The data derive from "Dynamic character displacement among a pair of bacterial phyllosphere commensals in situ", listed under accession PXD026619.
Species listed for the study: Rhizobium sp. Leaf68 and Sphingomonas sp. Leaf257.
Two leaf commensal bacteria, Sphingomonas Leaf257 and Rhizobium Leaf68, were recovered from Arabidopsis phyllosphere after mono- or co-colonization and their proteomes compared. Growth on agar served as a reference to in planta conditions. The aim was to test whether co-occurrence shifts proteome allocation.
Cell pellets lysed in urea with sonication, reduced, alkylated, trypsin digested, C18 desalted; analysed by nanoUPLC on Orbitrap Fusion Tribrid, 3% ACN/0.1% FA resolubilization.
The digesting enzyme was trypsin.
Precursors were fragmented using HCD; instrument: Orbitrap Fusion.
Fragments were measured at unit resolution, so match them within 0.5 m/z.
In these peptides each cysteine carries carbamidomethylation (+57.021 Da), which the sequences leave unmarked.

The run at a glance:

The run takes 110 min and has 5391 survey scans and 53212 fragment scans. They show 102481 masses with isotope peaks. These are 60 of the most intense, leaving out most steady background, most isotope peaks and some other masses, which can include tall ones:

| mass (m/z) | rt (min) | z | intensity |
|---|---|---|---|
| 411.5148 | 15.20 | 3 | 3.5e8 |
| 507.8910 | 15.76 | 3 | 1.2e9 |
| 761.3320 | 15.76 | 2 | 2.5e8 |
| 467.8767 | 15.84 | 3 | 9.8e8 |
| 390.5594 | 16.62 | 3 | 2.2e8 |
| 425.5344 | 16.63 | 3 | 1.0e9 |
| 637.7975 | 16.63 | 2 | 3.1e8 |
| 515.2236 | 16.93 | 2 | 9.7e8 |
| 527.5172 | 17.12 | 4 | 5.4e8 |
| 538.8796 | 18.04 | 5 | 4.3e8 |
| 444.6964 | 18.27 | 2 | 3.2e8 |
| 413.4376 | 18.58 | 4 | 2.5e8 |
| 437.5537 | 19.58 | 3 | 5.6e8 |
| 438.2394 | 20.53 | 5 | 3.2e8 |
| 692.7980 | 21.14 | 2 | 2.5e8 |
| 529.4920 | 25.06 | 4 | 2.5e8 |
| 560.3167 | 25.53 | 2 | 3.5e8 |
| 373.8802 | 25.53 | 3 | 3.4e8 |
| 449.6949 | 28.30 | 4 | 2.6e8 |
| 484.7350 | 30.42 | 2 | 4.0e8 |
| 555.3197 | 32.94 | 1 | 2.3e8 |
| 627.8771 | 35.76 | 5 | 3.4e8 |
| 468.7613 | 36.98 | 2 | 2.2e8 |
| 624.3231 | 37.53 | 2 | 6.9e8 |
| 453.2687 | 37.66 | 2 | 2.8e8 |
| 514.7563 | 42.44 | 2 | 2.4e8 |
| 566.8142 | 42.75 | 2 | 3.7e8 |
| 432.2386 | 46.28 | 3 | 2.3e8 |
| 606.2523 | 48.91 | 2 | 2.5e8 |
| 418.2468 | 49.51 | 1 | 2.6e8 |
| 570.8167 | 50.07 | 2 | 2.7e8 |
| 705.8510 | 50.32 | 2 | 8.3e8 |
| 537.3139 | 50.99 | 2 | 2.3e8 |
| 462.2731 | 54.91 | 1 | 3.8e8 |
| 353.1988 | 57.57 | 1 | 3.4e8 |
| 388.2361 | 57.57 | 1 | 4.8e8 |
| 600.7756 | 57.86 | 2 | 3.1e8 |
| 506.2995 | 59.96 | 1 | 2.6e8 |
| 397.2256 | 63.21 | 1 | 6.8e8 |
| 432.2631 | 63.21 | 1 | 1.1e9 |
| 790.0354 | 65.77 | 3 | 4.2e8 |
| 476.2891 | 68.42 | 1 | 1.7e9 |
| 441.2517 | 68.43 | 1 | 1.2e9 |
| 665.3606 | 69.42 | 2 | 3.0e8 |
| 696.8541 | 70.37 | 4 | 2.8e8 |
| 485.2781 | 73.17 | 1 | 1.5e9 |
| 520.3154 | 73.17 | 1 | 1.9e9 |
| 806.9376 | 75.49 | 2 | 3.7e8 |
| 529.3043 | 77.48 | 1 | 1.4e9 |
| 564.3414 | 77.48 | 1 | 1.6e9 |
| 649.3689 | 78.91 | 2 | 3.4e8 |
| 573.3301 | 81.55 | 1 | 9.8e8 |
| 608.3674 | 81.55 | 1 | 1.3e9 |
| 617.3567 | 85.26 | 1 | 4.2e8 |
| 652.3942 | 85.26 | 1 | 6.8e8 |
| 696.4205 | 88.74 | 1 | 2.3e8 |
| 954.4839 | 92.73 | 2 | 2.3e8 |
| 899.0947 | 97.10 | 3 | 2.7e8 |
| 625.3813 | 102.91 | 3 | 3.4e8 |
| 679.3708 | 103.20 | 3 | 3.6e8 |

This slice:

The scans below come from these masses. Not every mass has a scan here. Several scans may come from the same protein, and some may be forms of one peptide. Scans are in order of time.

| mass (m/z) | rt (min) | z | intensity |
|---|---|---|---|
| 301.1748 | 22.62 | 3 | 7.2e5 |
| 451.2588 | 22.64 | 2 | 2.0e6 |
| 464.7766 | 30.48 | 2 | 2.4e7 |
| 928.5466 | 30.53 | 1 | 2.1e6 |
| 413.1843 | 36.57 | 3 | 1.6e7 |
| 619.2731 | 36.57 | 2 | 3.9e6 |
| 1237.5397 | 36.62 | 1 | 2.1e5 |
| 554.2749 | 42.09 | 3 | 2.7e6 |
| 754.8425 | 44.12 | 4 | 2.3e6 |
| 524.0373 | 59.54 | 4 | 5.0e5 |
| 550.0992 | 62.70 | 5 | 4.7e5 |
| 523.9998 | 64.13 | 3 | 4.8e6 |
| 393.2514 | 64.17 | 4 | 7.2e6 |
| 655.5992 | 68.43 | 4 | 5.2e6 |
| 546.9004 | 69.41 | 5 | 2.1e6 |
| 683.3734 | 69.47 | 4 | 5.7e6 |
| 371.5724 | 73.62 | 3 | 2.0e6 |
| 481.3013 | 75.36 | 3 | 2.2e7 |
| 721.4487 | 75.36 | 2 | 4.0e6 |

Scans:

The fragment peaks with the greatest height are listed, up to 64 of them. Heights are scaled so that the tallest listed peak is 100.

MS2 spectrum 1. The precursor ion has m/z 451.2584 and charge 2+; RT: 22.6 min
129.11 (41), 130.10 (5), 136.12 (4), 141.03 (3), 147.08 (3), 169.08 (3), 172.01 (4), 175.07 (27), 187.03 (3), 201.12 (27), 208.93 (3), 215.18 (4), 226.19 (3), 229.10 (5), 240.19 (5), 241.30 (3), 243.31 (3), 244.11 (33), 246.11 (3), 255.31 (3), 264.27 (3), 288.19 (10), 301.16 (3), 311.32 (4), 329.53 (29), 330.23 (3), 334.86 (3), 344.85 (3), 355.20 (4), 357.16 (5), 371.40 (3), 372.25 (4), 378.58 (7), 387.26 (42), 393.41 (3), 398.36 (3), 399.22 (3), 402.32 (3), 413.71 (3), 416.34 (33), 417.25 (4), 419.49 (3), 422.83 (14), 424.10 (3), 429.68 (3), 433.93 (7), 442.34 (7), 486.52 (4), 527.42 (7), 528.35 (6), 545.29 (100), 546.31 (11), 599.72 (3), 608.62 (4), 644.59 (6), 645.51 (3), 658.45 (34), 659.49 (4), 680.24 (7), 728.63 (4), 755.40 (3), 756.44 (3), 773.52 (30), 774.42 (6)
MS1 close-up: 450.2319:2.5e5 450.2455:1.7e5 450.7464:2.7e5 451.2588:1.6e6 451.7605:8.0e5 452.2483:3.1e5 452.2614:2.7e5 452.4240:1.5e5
Candidates, best first:
#1 GADIEKLR (0.99)
Protein: 30S ribosomal protein S3 (rpsC, A0ABU5LVW4, Sphingomonas sanguinis)
Annotation:
175.07,y1
288.19,y2
416.34,y3
545.29,y4
658.45,y5
329.53,y5^2+
773.52,y6
387.26,y6^2+
422.83,y7^2+
129.11,b2
244.11,b3
357.16,b4
527.42,y4-H2O
756.44,y6-NH3
226.19,b3-H2O
417.25,y3 isotope
546.31,y4 isotope
659.49,y5 isotope
774.42,y6 isotope

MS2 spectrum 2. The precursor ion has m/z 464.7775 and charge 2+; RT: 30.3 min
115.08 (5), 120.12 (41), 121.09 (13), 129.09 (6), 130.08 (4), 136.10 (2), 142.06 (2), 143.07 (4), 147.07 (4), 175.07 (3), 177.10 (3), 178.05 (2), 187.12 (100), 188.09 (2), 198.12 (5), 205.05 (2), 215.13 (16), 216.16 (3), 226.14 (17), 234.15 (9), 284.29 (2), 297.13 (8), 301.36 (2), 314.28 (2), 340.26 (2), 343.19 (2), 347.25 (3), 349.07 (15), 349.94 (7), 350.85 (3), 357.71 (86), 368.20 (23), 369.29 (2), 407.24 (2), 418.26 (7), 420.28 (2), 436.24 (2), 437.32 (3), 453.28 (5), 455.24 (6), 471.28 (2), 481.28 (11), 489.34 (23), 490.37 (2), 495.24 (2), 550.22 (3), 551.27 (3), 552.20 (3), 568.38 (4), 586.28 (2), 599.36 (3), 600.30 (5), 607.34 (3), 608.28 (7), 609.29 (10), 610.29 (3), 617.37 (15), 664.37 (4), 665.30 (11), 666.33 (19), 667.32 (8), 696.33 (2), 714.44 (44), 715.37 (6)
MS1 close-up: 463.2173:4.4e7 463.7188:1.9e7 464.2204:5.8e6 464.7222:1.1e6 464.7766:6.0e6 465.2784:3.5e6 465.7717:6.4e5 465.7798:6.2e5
Candidates, best first:
#1 TLPQAAISK (0.99)
Protein: 30S ribosomal protein S3 (rpsC, A0ABU5LVW4, Sphingomonas sanguinis)
Annotation:
147.07,y1
234.15,y2
347.25,y3
418.26,y4
489.34,y5
617.37,y6
714.44,y7
357.71,y7^2+
215.13,b2
129.09,y1-H2O
471.28,y5-H2O
599.36,y6-H2O
600.30,y6-NH3
187.12,a2
490.37,y5 isotope
715.37,y7 isotope

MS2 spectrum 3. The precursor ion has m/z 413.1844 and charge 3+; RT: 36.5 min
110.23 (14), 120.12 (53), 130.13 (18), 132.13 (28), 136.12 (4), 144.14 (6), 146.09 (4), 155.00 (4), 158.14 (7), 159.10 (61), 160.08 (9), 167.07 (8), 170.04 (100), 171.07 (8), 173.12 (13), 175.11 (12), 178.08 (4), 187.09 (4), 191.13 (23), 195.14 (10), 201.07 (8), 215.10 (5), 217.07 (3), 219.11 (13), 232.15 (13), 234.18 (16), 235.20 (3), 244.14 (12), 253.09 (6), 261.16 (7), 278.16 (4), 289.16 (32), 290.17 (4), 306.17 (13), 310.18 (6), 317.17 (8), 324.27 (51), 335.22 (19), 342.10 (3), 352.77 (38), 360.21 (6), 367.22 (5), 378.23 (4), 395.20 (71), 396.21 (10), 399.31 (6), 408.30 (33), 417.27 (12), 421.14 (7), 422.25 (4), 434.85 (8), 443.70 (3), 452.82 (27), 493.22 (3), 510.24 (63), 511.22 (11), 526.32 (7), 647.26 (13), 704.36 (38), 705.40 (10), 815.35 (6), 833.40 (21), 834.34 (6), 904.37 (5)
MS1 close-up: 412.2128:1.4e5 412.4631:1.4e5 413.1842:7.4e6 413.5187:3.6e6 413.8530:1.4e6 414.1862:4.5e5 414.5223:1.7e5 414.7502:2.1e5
Candidates, best first:
#1 WFAEGHDYGR (0.99)
Protein: 30S ribosomal protein S3 (rpsC, A0ABU5LVW4, Sphingomonas sanguinis)
Annotation:
175.11,y1
232.15,y2
395.20,y3
510.24,y4
647.26,y5
324.27,y5^2+
704.36,y6
352.77,y6^2+
833.40,y7
417.27,y7^2+
904.37,y8
452.82,y8^2+
526.32,y9^2+
158.14,y1-NH3
215.10,y2-NH3
378.23,y3-NH3
493.22,y4-NH3
408.30,y7-H2O^2+
443.70,y8-H2O^2+
306.17,a2
120.12,imm(F)
136.12,imm(Y)
159.10,imm(W)
396.21,y3 isotope
511.22,y4 isotope
705.40,y6 isotope
834.34,y7 isotope

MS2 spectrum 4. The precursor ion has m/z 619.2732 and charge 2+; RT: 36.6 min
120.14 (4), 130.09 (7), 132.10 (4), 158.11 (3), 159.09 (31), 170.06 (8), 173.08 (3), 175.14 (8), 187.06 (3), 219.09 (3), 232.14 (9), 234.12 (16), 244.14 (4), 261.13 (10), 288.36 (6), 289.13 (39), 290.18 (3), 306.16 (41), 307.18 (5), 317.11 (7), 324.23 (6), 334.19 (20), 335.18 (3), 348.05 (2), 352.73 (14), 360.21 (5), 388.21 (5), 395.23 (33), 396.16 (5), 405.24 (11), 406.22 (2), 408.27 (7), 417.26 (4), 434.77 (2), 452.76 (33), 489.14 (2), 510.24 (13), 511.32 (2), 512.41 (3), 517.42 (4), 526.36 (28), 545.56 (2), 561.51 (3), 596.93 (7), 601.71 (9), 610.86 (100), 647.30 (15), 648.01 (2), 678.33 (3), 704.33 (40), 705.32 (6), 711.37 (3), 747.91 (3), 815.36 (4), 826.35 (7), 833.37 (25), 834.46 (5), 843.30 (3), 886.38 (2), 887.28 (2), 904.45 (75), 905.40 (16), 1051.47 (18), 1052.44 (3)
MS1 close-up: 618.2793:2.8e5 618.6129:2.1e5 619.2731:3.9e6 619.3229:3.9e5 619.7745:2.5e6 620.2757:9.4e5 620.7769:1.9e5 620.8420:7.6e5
Same neutral mass as scan 3, at another charge and at about the same time. Recurring here: scan 3's y5^2+, y6, y6^2+, y7, y7^2+, y8, y8^2+ and y9^2+.
Candidates, best first:
#1 WFAEGHDYGR (0.99)
Protein: 30S ribosomal protein S3 (rpsC, A0ABU5LVW4, Sphingomonas sanguinis)
Annotation:
175.14,y1
232.14,y2
395.23,y3
510.24,y4
647.30,y5
324.23,y5^2+
704.33,y6
352.73,y6^2+
833.37,y7
417.26,y7^2+
904.45,y8
452.76,y8^2+
1051.47,y9
526.36,y9^2+
334.19,b2
405.24,b3
843.30,b7
158.11,y1-NH3
886.38,y8-H2O
306.16,a2
120.14,imm(F)
396.16,y3 isotope
406.22,b3 isotope
511.32,y4 isotope
705.32,y6 isotope
834.46,y7 isotope
905.40,y8 isotope
1052.44,y9 isotope

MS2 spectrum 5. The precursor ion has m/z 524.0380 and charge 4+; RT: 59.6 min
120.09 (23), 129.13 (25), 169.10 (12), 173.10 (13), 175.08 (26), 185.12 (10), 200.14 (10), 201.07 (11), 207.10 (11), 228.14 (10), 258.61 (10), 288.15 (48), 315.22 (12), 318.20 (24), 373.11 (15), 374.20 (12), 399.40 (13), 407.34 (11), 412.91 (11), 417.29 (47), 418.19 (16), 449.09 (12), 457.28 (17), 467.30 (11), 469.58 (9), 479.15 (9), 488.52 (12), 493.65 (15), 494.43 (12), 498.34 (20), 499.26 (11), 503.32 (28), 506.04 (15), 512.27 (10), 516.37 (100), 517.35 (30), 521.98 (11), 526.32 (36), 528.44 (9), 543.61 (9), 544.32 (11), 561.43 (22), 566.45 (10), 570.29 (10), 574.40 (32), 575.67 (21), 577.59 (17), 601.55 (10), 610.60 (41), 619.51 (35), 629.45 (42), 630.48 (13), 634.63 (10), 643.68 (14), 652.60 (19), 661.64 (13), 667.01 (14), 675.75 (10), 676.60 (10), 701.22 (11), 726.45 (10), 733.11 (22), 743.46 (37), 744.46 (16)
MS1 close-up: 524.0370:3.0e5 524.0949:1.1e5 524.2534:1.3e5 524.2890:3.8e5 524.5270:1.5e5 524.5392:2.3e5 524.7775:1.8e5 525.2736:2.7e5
Candidates, best first:
#1 KKLGSM[+15.9949]TSSDVSLNIVEIR (0.99)
Protein: 30S ribosomal protein S3 (rpsC, A0ABU5LVW4, Sphingomonas sanguinis)
Annotation:
175.08,y1
288.15,y2
417.29,y3
516.37,y4
629.45,y5
743.46,y6
521.98,y9^2+
129.13,b2^2+
526.32,b10^2+
619.51,b12^2+
733.11,b14^2+
498.34,y4-H2O
726.45,y6-NH3
418.19,y3 isotope
517.35,y4 isotope
630.48,y5 isotope

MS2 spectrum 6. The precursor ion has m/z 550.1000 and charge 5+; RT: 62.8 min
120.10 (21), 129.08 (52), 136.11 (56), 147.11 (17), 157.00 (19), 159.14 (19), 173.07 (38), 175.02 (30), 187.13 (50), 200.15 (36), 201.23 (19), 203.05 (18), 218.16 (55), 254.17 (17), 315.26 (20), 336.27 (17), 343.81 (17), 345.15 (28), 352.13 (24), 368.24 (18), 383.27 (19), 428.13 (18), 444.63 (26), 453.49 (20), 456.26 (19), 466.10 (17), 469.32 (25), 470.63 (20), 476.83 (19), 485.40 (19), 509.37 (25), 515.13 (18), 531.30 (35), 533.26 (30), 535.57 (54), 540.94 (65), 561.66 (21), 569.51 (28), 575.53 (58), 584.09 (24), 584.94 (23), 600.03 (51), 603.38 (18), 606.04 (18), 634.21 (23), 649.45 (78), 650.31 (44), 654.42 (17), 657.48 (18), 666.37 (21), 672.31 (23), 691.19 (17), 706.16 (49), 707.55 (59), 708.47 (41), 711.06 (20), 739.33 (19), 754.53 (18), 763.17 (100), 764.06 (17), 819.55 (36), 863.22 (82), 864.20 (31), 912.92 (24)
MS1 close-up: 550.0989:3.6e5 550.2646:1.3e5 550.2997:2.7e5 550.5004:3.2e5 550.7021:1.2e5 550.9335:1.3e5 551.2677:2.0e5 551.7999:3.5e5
Candidates, best first:
#1 KLGSM[+15.9949]TSSDVSLNIVEIRKPEIDAK (0.99)
Protein: 30S ribosomal protein S3 (rpsC, A0ABU5LVW4, Sphingomonas sanguinis)
Annotation:
147.11,y1
218.16,y2
575.53,y5
672.31,y6
535.57,y9^2+
600.03,y10^2+
649.45,y11^2+
706.16,y12^2+
763.17,y13^2+
819.55,y14^2+
863.22,y15^2+
912.92,y16^2+
533.26,b5
634.21,b6
129.08,y1-H2O
200.15,y2-H2O
315.26,y3-H2O
654.42,y6-H2O
368.24,b4-H2O

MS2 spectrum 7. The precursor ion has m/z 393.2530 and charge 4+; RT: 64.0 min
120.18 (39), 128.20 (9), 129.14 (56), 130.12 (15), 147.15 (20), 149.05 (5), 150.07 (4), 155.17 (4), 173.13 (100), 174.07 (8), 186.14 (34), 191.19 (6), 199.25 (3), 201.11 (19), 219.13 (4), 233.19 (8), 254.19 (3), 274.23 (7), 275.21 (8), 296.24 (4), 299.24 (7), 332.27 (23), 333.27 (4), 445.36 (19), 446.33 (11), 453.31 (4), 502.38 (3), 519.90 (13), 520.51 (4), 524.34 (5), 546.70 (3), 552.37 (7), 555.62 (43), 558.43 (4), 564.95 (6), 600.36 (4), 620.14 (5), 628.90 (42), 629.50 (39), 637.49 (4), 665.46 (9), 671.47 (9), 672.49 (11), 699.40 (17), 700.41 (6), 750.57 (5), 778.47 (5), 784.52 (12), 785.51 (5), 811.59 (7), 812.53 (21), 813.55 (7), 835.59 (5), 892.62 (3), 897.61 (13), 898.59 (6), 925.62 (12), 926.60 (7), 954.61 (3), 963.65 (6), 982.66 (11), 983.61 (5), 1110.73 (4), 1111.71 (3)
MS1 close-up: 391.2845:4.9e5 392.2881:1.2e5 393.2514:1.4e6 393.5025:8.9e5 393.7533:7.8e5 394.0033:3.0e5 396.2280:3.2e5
Candidates, best first:
#1 ISIFAARPGVIIGKK (0.99)
Protein: 30S ribosomal protein S3 (rpsC, A0ABU5LVW4, Sphingomonas sanguinis)
Annotation:
147.15,y1
275.21,y2
332.27,y3
445.36,y4
558.43,y5
811.59,y8
519.90,y10^2+
555.62,y11^2+
628.90,y12^2+
201.11,b2
129.14,y1-H2O
296.24,b3-H2O
173.13,a2
120.18,imm(F)

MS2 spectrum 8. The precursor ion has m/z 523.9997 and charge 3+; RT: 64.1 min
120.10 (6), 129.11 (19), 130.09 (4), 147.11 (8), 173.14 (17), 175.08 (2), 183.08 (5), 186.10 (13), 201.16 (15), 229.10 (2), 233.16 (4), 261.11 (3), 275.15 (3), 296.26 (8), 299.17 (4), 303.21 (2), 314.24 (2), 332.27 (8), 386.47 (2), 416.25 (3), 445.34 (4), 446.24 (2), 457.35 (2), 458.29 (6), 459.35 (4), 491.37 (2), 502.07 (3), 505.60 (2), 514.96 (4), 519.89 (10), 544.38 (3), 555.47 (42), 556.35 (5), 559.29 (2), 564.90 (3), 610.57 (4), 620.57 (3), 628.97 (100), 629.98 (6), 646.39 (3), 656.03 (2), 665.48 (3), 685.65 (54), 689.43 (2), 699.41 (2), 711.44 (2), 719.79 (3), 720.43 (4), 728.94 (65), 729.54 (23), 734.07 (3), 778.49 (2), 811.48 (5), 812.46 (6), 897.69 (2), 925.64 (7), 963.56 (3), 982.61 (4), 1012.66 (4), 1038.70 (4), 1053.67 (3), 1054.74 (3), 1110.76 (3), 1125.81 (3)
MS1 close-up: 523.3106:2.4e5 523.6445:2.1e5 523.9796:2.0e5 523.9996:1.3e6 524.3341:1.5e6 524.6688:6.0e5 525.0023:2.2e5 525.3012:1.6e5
Same neutral mass as scan 7, at another charge and at about the same time. Shared peaks include that scan's y1, y2, y3, y4, y8, y10^2+, y11^2+ and y12^2+.
Candidates, best first:
#1 ISIFAARPGVIIGKK (0.99)
Protein: 30S ribosomal protein S3 (rpsC, A0ABU5LVW4, Sphingomonas sanguinis)
Annotation:
147.11,y1
275.15,y2
332.27,y3
445.34,y4
811.48,y8
1038.70,y10
519.89,y10^2+
555.47,y11^2+
628.97,y12^2+
685.65,y13^2+
728.94,y14^2+
201.16,b2
1012.66,b10
1125.81,b11
129.11,y1-H2O
296.26,b3-H2O
173.14,a2
120.10,imm(F)

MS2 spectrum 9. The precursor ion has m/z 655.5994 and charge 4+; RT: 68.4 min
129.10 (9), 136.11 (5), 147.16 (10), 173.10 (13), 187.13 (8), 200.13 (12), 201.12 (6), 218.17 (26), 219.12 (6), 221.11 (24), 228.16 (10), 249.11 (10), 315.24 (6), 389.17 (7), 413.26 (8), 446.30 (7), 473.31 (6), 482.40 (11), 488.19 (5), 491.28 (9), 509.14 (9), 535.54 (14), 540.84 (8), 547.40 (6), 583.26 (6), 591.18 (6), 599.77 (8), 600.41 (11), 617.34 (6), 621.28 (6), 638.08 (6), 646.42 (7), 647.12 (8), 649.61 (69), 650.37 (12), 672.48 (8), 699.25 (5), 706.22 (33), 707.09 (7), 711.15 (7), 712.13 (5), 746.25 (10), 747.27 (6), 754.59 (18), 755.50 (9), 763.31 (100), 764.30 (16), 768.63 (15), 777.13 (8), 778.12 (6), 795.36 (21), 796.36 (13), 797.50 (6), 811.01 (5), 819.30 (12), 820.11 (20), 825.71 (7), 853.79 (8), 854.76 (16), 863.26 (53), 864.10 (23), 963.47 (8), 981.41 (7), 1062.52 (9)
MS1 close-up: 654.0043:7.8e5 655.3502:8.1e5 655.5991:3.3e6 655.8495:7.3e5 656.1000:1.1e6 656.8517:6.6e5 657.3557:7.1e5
Candidates, best first:
#1 LGSM[+15.9949]TSSDVSLNIVEIRKPEIDAK isolated at M+1 (0.98)
Protein: 30S ribosomal protein S3 (rpsC, A0ABU5LVW4, Sphingomonas sanguinis)
Annotation:
147.16,y1
218.17,y2
446.30,y4
672.48,y6
535.54,y9^2+
649.61,y11^2+
706.22,y12^2+
763.31,y13^2+
509.14,y13^3+
863.26,y15^2+
647.12,y17^3+
795.36,b8
981.41,b10
711.15,b14^2+
129.10,y1-H2O
200.13,y2-H2O
315.24,y3-H2O
488.19,b5-H2O
963.47,b10-H2O
796.36,b8 isotope

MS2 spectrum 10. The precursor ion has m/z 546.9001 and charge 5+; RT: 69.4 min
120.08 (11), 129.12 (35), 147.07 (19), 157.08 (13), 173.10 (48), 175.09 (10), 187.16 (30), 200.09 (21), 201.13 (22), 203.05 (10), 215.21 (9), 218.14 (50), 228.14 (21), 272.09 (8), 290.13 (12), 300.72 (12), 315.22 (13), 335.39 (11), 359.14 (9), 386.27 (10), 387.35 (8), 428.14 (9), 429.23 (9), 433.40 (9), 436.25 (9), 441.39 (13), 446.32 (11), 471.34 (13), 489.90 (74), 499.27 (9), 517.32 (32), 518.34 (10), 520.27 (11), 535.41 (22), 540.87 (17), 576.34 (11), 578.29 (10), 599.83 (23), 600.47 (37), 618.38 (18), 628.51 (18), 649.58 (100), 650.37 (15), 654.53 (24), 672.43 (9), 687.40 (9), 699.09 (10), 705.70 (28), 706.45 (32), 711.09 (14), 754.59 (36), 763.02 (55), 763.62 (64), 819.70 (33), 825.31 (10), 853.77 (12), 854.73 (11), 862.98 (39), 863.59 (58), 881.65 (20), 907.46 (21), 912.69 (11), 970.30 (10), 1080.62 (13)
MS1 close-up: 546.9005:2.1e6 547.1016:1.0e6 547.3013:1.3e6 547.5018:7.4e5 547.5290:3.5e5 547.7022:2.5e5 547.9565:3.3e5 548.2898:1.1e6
Relative to scan 6, the neutral mass is about 16.00 Da lighter. Recurring here: scan 6's y6, y9^2+, y10^2+, y11^2+, y13^2+, y14^2+, y15^2+ and y16^2+. Moved by the same mass: that scan's b5 to 517.32, b6 to 618.38.
Candidates, best first:
#1 KLGSMTSSDVSLNIVEIRKPEIDAK (0.99)
Protein: 30S ribosomal protein S3 (rpsC, A0ABU5LVW4, Sphingomonas sanguinis)
Annotation:
147.07,y1
218.14,y2
446.32,y4
672.43,y6
535.41,y9^2+
599.83,y10^2+
649.58,y11^2+
763.02,y13^2+
819.70,y14^2+
862.98,y15^2+
912.69,y16^2+
970.30,y17^2+
386.27,b4
517.32,b5
618.38,b6
907.46,b9
129.12,y1-H2O
201.13,y2-NH3
315.22,y3-H2O
499.27,b5-H2O
687.40,b7-H2O or b19^3+
518.34,b5 isotope

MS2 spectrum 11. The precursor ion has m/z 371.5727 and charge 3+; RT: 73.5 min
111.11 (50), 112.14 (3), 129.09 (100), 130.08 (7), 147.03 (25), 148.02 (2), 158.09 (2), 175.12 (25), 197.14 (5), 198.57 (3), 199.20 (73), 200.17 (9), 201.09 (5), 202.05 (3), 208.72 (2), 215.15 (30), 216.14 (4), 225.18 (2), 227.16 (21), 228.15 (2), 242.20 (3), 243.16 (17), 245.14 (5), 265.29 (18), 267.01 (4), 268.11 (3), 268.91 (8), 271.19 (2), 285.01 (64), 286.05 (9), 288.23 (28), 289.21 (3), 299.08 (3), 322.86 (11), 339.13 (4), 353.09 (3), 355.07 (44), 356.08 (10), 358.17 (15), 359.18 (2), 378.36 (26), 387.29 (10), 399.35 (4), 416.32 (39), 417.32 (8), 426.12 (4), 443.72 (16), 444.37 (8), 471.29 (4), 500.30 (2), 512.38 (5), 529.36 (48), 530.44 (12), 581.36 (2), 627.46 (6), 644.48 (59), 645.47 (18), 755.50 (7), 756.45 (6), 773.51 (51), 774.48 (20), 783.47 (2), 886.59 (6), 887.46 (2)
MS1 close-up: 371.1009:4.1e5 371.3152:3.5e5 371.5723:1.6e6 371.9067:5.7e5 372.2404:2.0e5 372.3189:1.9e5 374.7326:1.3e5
Candidates, best first:
#1 LLLEDLKIR (0.50)
#2 LLLEDIKLR (0.50)
Protein: 30S ribosomal protein S3 (rpsC, A0ABU5LVW4, Sphingomonas sanguinis)
Annotation, assuming the first:
175.12,y1
288.23,y2
416.32,y3
208.72,y3^2+
529.36,y4
265.29,y4^2+
644.48,y5
322.86,y5^2+
773.51,y6
387.29,y6^2+
886.59,y7
443.72,y7^2+
500.30,y8^2+
227.16,b2
158.09,y1-NH3
271.19,y2-NH3
512.38,y4-NH3
755.50,y6-H2O
378.36,y6-H2O^2+
199.20,a2
417.32,y3 isotope
530.44,y4 isotope
645.47,y5 isotope
774.48,y6 isotope
887.46,y7 isotope

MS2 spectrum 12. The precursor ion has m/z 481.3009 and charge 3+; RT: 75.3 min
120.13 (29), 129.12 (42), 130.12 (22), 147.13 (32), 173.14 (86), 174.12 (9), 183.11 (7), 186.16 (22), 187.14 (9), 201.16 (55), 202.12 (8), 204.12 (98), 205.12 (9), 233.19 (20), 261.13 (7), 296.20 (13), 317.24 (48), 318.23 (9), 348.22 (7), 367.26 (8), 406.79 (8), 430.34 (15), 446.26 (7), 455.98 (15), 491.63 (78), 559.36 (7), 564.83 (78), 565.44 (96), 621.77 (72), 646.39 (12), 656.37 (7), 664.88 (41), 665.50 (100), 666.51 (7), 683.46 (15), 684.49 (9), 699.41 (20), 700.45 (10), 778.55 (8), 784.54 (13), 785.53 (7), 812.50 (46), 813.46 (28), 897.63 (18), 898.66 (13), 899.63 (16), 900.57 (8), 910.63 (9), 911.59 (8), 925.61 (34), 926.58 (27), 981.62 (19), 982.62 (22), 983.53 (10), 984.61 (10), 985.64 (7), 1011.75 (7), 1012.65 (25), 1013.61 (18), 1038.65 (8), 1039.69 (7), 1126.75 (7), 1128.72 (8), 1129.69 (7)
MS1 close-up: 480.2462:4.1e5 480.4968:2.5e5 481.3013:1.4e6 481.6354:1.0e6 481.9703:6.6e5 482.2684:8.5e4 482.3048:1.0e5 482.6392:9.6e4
Compared with scan 8, the neutral mass is about 128.10 Da lighter. Recurring here: that scan's b2, b10 and y1. Shifted by that mass, divided by the ion's charge: scan 8's y3 to 204.12 (y2 here), y4 to 317.24 (y3 here), y8 to 683.46 (y7 here), y10 to 910.63 (y9 here), y10^2+ to 455.98 (y9^2+ here).
Candidates, best first:
#1 ISIFAARPGVIIGK (0.99)
Protein: 30S ribosomal protein S3 (rpsC, A0ABU5LVW4, Sphingomonas sanguinis)
Annotation:
147.13,y1
204.12,y2
317.24,y3
430.34,y4
683.46,y7
910.63,y9
455.98,y9^2+
981.62,y10
491.63,y10^2+
1128.72,y11
564.83,y11^2+
621.77,y12^2+
664.88,y13^2+
201.16,b2
1012.65,b10
129.12,y1-H2O
186.16,y2-H2O
183.11,b2-H2O
296.20,b3-H2O
173.14,a2
120.13,imm(F)
684.49,y7 isotope
1013.61,b10 isotope

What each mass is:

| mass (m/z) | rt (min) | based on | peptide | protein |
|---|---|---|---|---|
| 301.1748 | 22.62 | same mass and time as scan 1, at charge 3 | GADIEKLR | rpsC |
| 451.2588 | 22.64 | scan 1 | GADIEKLR | rpsC |
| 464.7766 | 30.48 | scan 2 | TLPQAAISK | rpsC |
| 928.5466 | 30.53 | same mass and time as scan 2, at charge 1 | TLPQAAISK | rpsC |
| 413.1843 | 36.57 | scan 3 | WFAEGHDYGR | rpsC |
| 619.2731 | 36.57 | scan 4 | WFAEGHDYGR | rpsC |
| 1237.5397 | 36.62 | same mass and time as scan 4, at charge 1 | WFAEGHDYGR | rpsC |
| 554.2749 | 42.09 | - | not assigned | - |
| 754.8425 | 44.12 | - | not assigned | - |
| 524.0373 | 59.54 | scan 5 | KKLGSM[+15.9949]TSSDVSLNIVEIR | rpsC |
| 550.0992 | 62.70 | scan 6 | KLGSM[+15.9949]TSSDVSLNIVEIRKPEIDAK | rpsC |
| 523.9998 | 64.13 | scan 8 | ISIFAARPGVIIGKK | rpsC |
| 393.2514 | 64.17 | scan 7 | ISIFAARPGVIIGKK | rpsC |
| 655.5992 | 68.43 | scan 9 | LGSM[+15.9949]TSSDVSLNIVEIRKPEIDAK isolated at M+1 | rpsC |
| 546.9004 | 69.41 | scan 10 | KLGSMTSSDVSLNIVEIRKPEIDAK | rpsC |
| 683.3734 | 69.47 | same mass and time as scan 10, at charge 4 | KLGSMTSSDVSLNIVEIRKPEIDAK | rpsC |
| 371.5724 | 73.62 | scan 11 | LLLEDLKIR (I or L uncertain) | rpsC |
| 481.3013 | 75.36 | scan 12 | ISIFAARPGVIIGK | rpsC |
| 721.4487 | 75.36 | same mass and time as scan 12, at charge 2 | ISIFAARPGVIIGK | rpsC |

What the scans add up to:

- Scans 1, 2, 3, 4, 5, 6, 7, 8, 9, 10, 11 and 12: 9 peptides of 30S ribosomal protein S3 (rpsC, A0ABU5LVW4, Sphingomonas sanguinis). These scans cover residues 22-40, 46-54 and 66-114 of its 236 residues.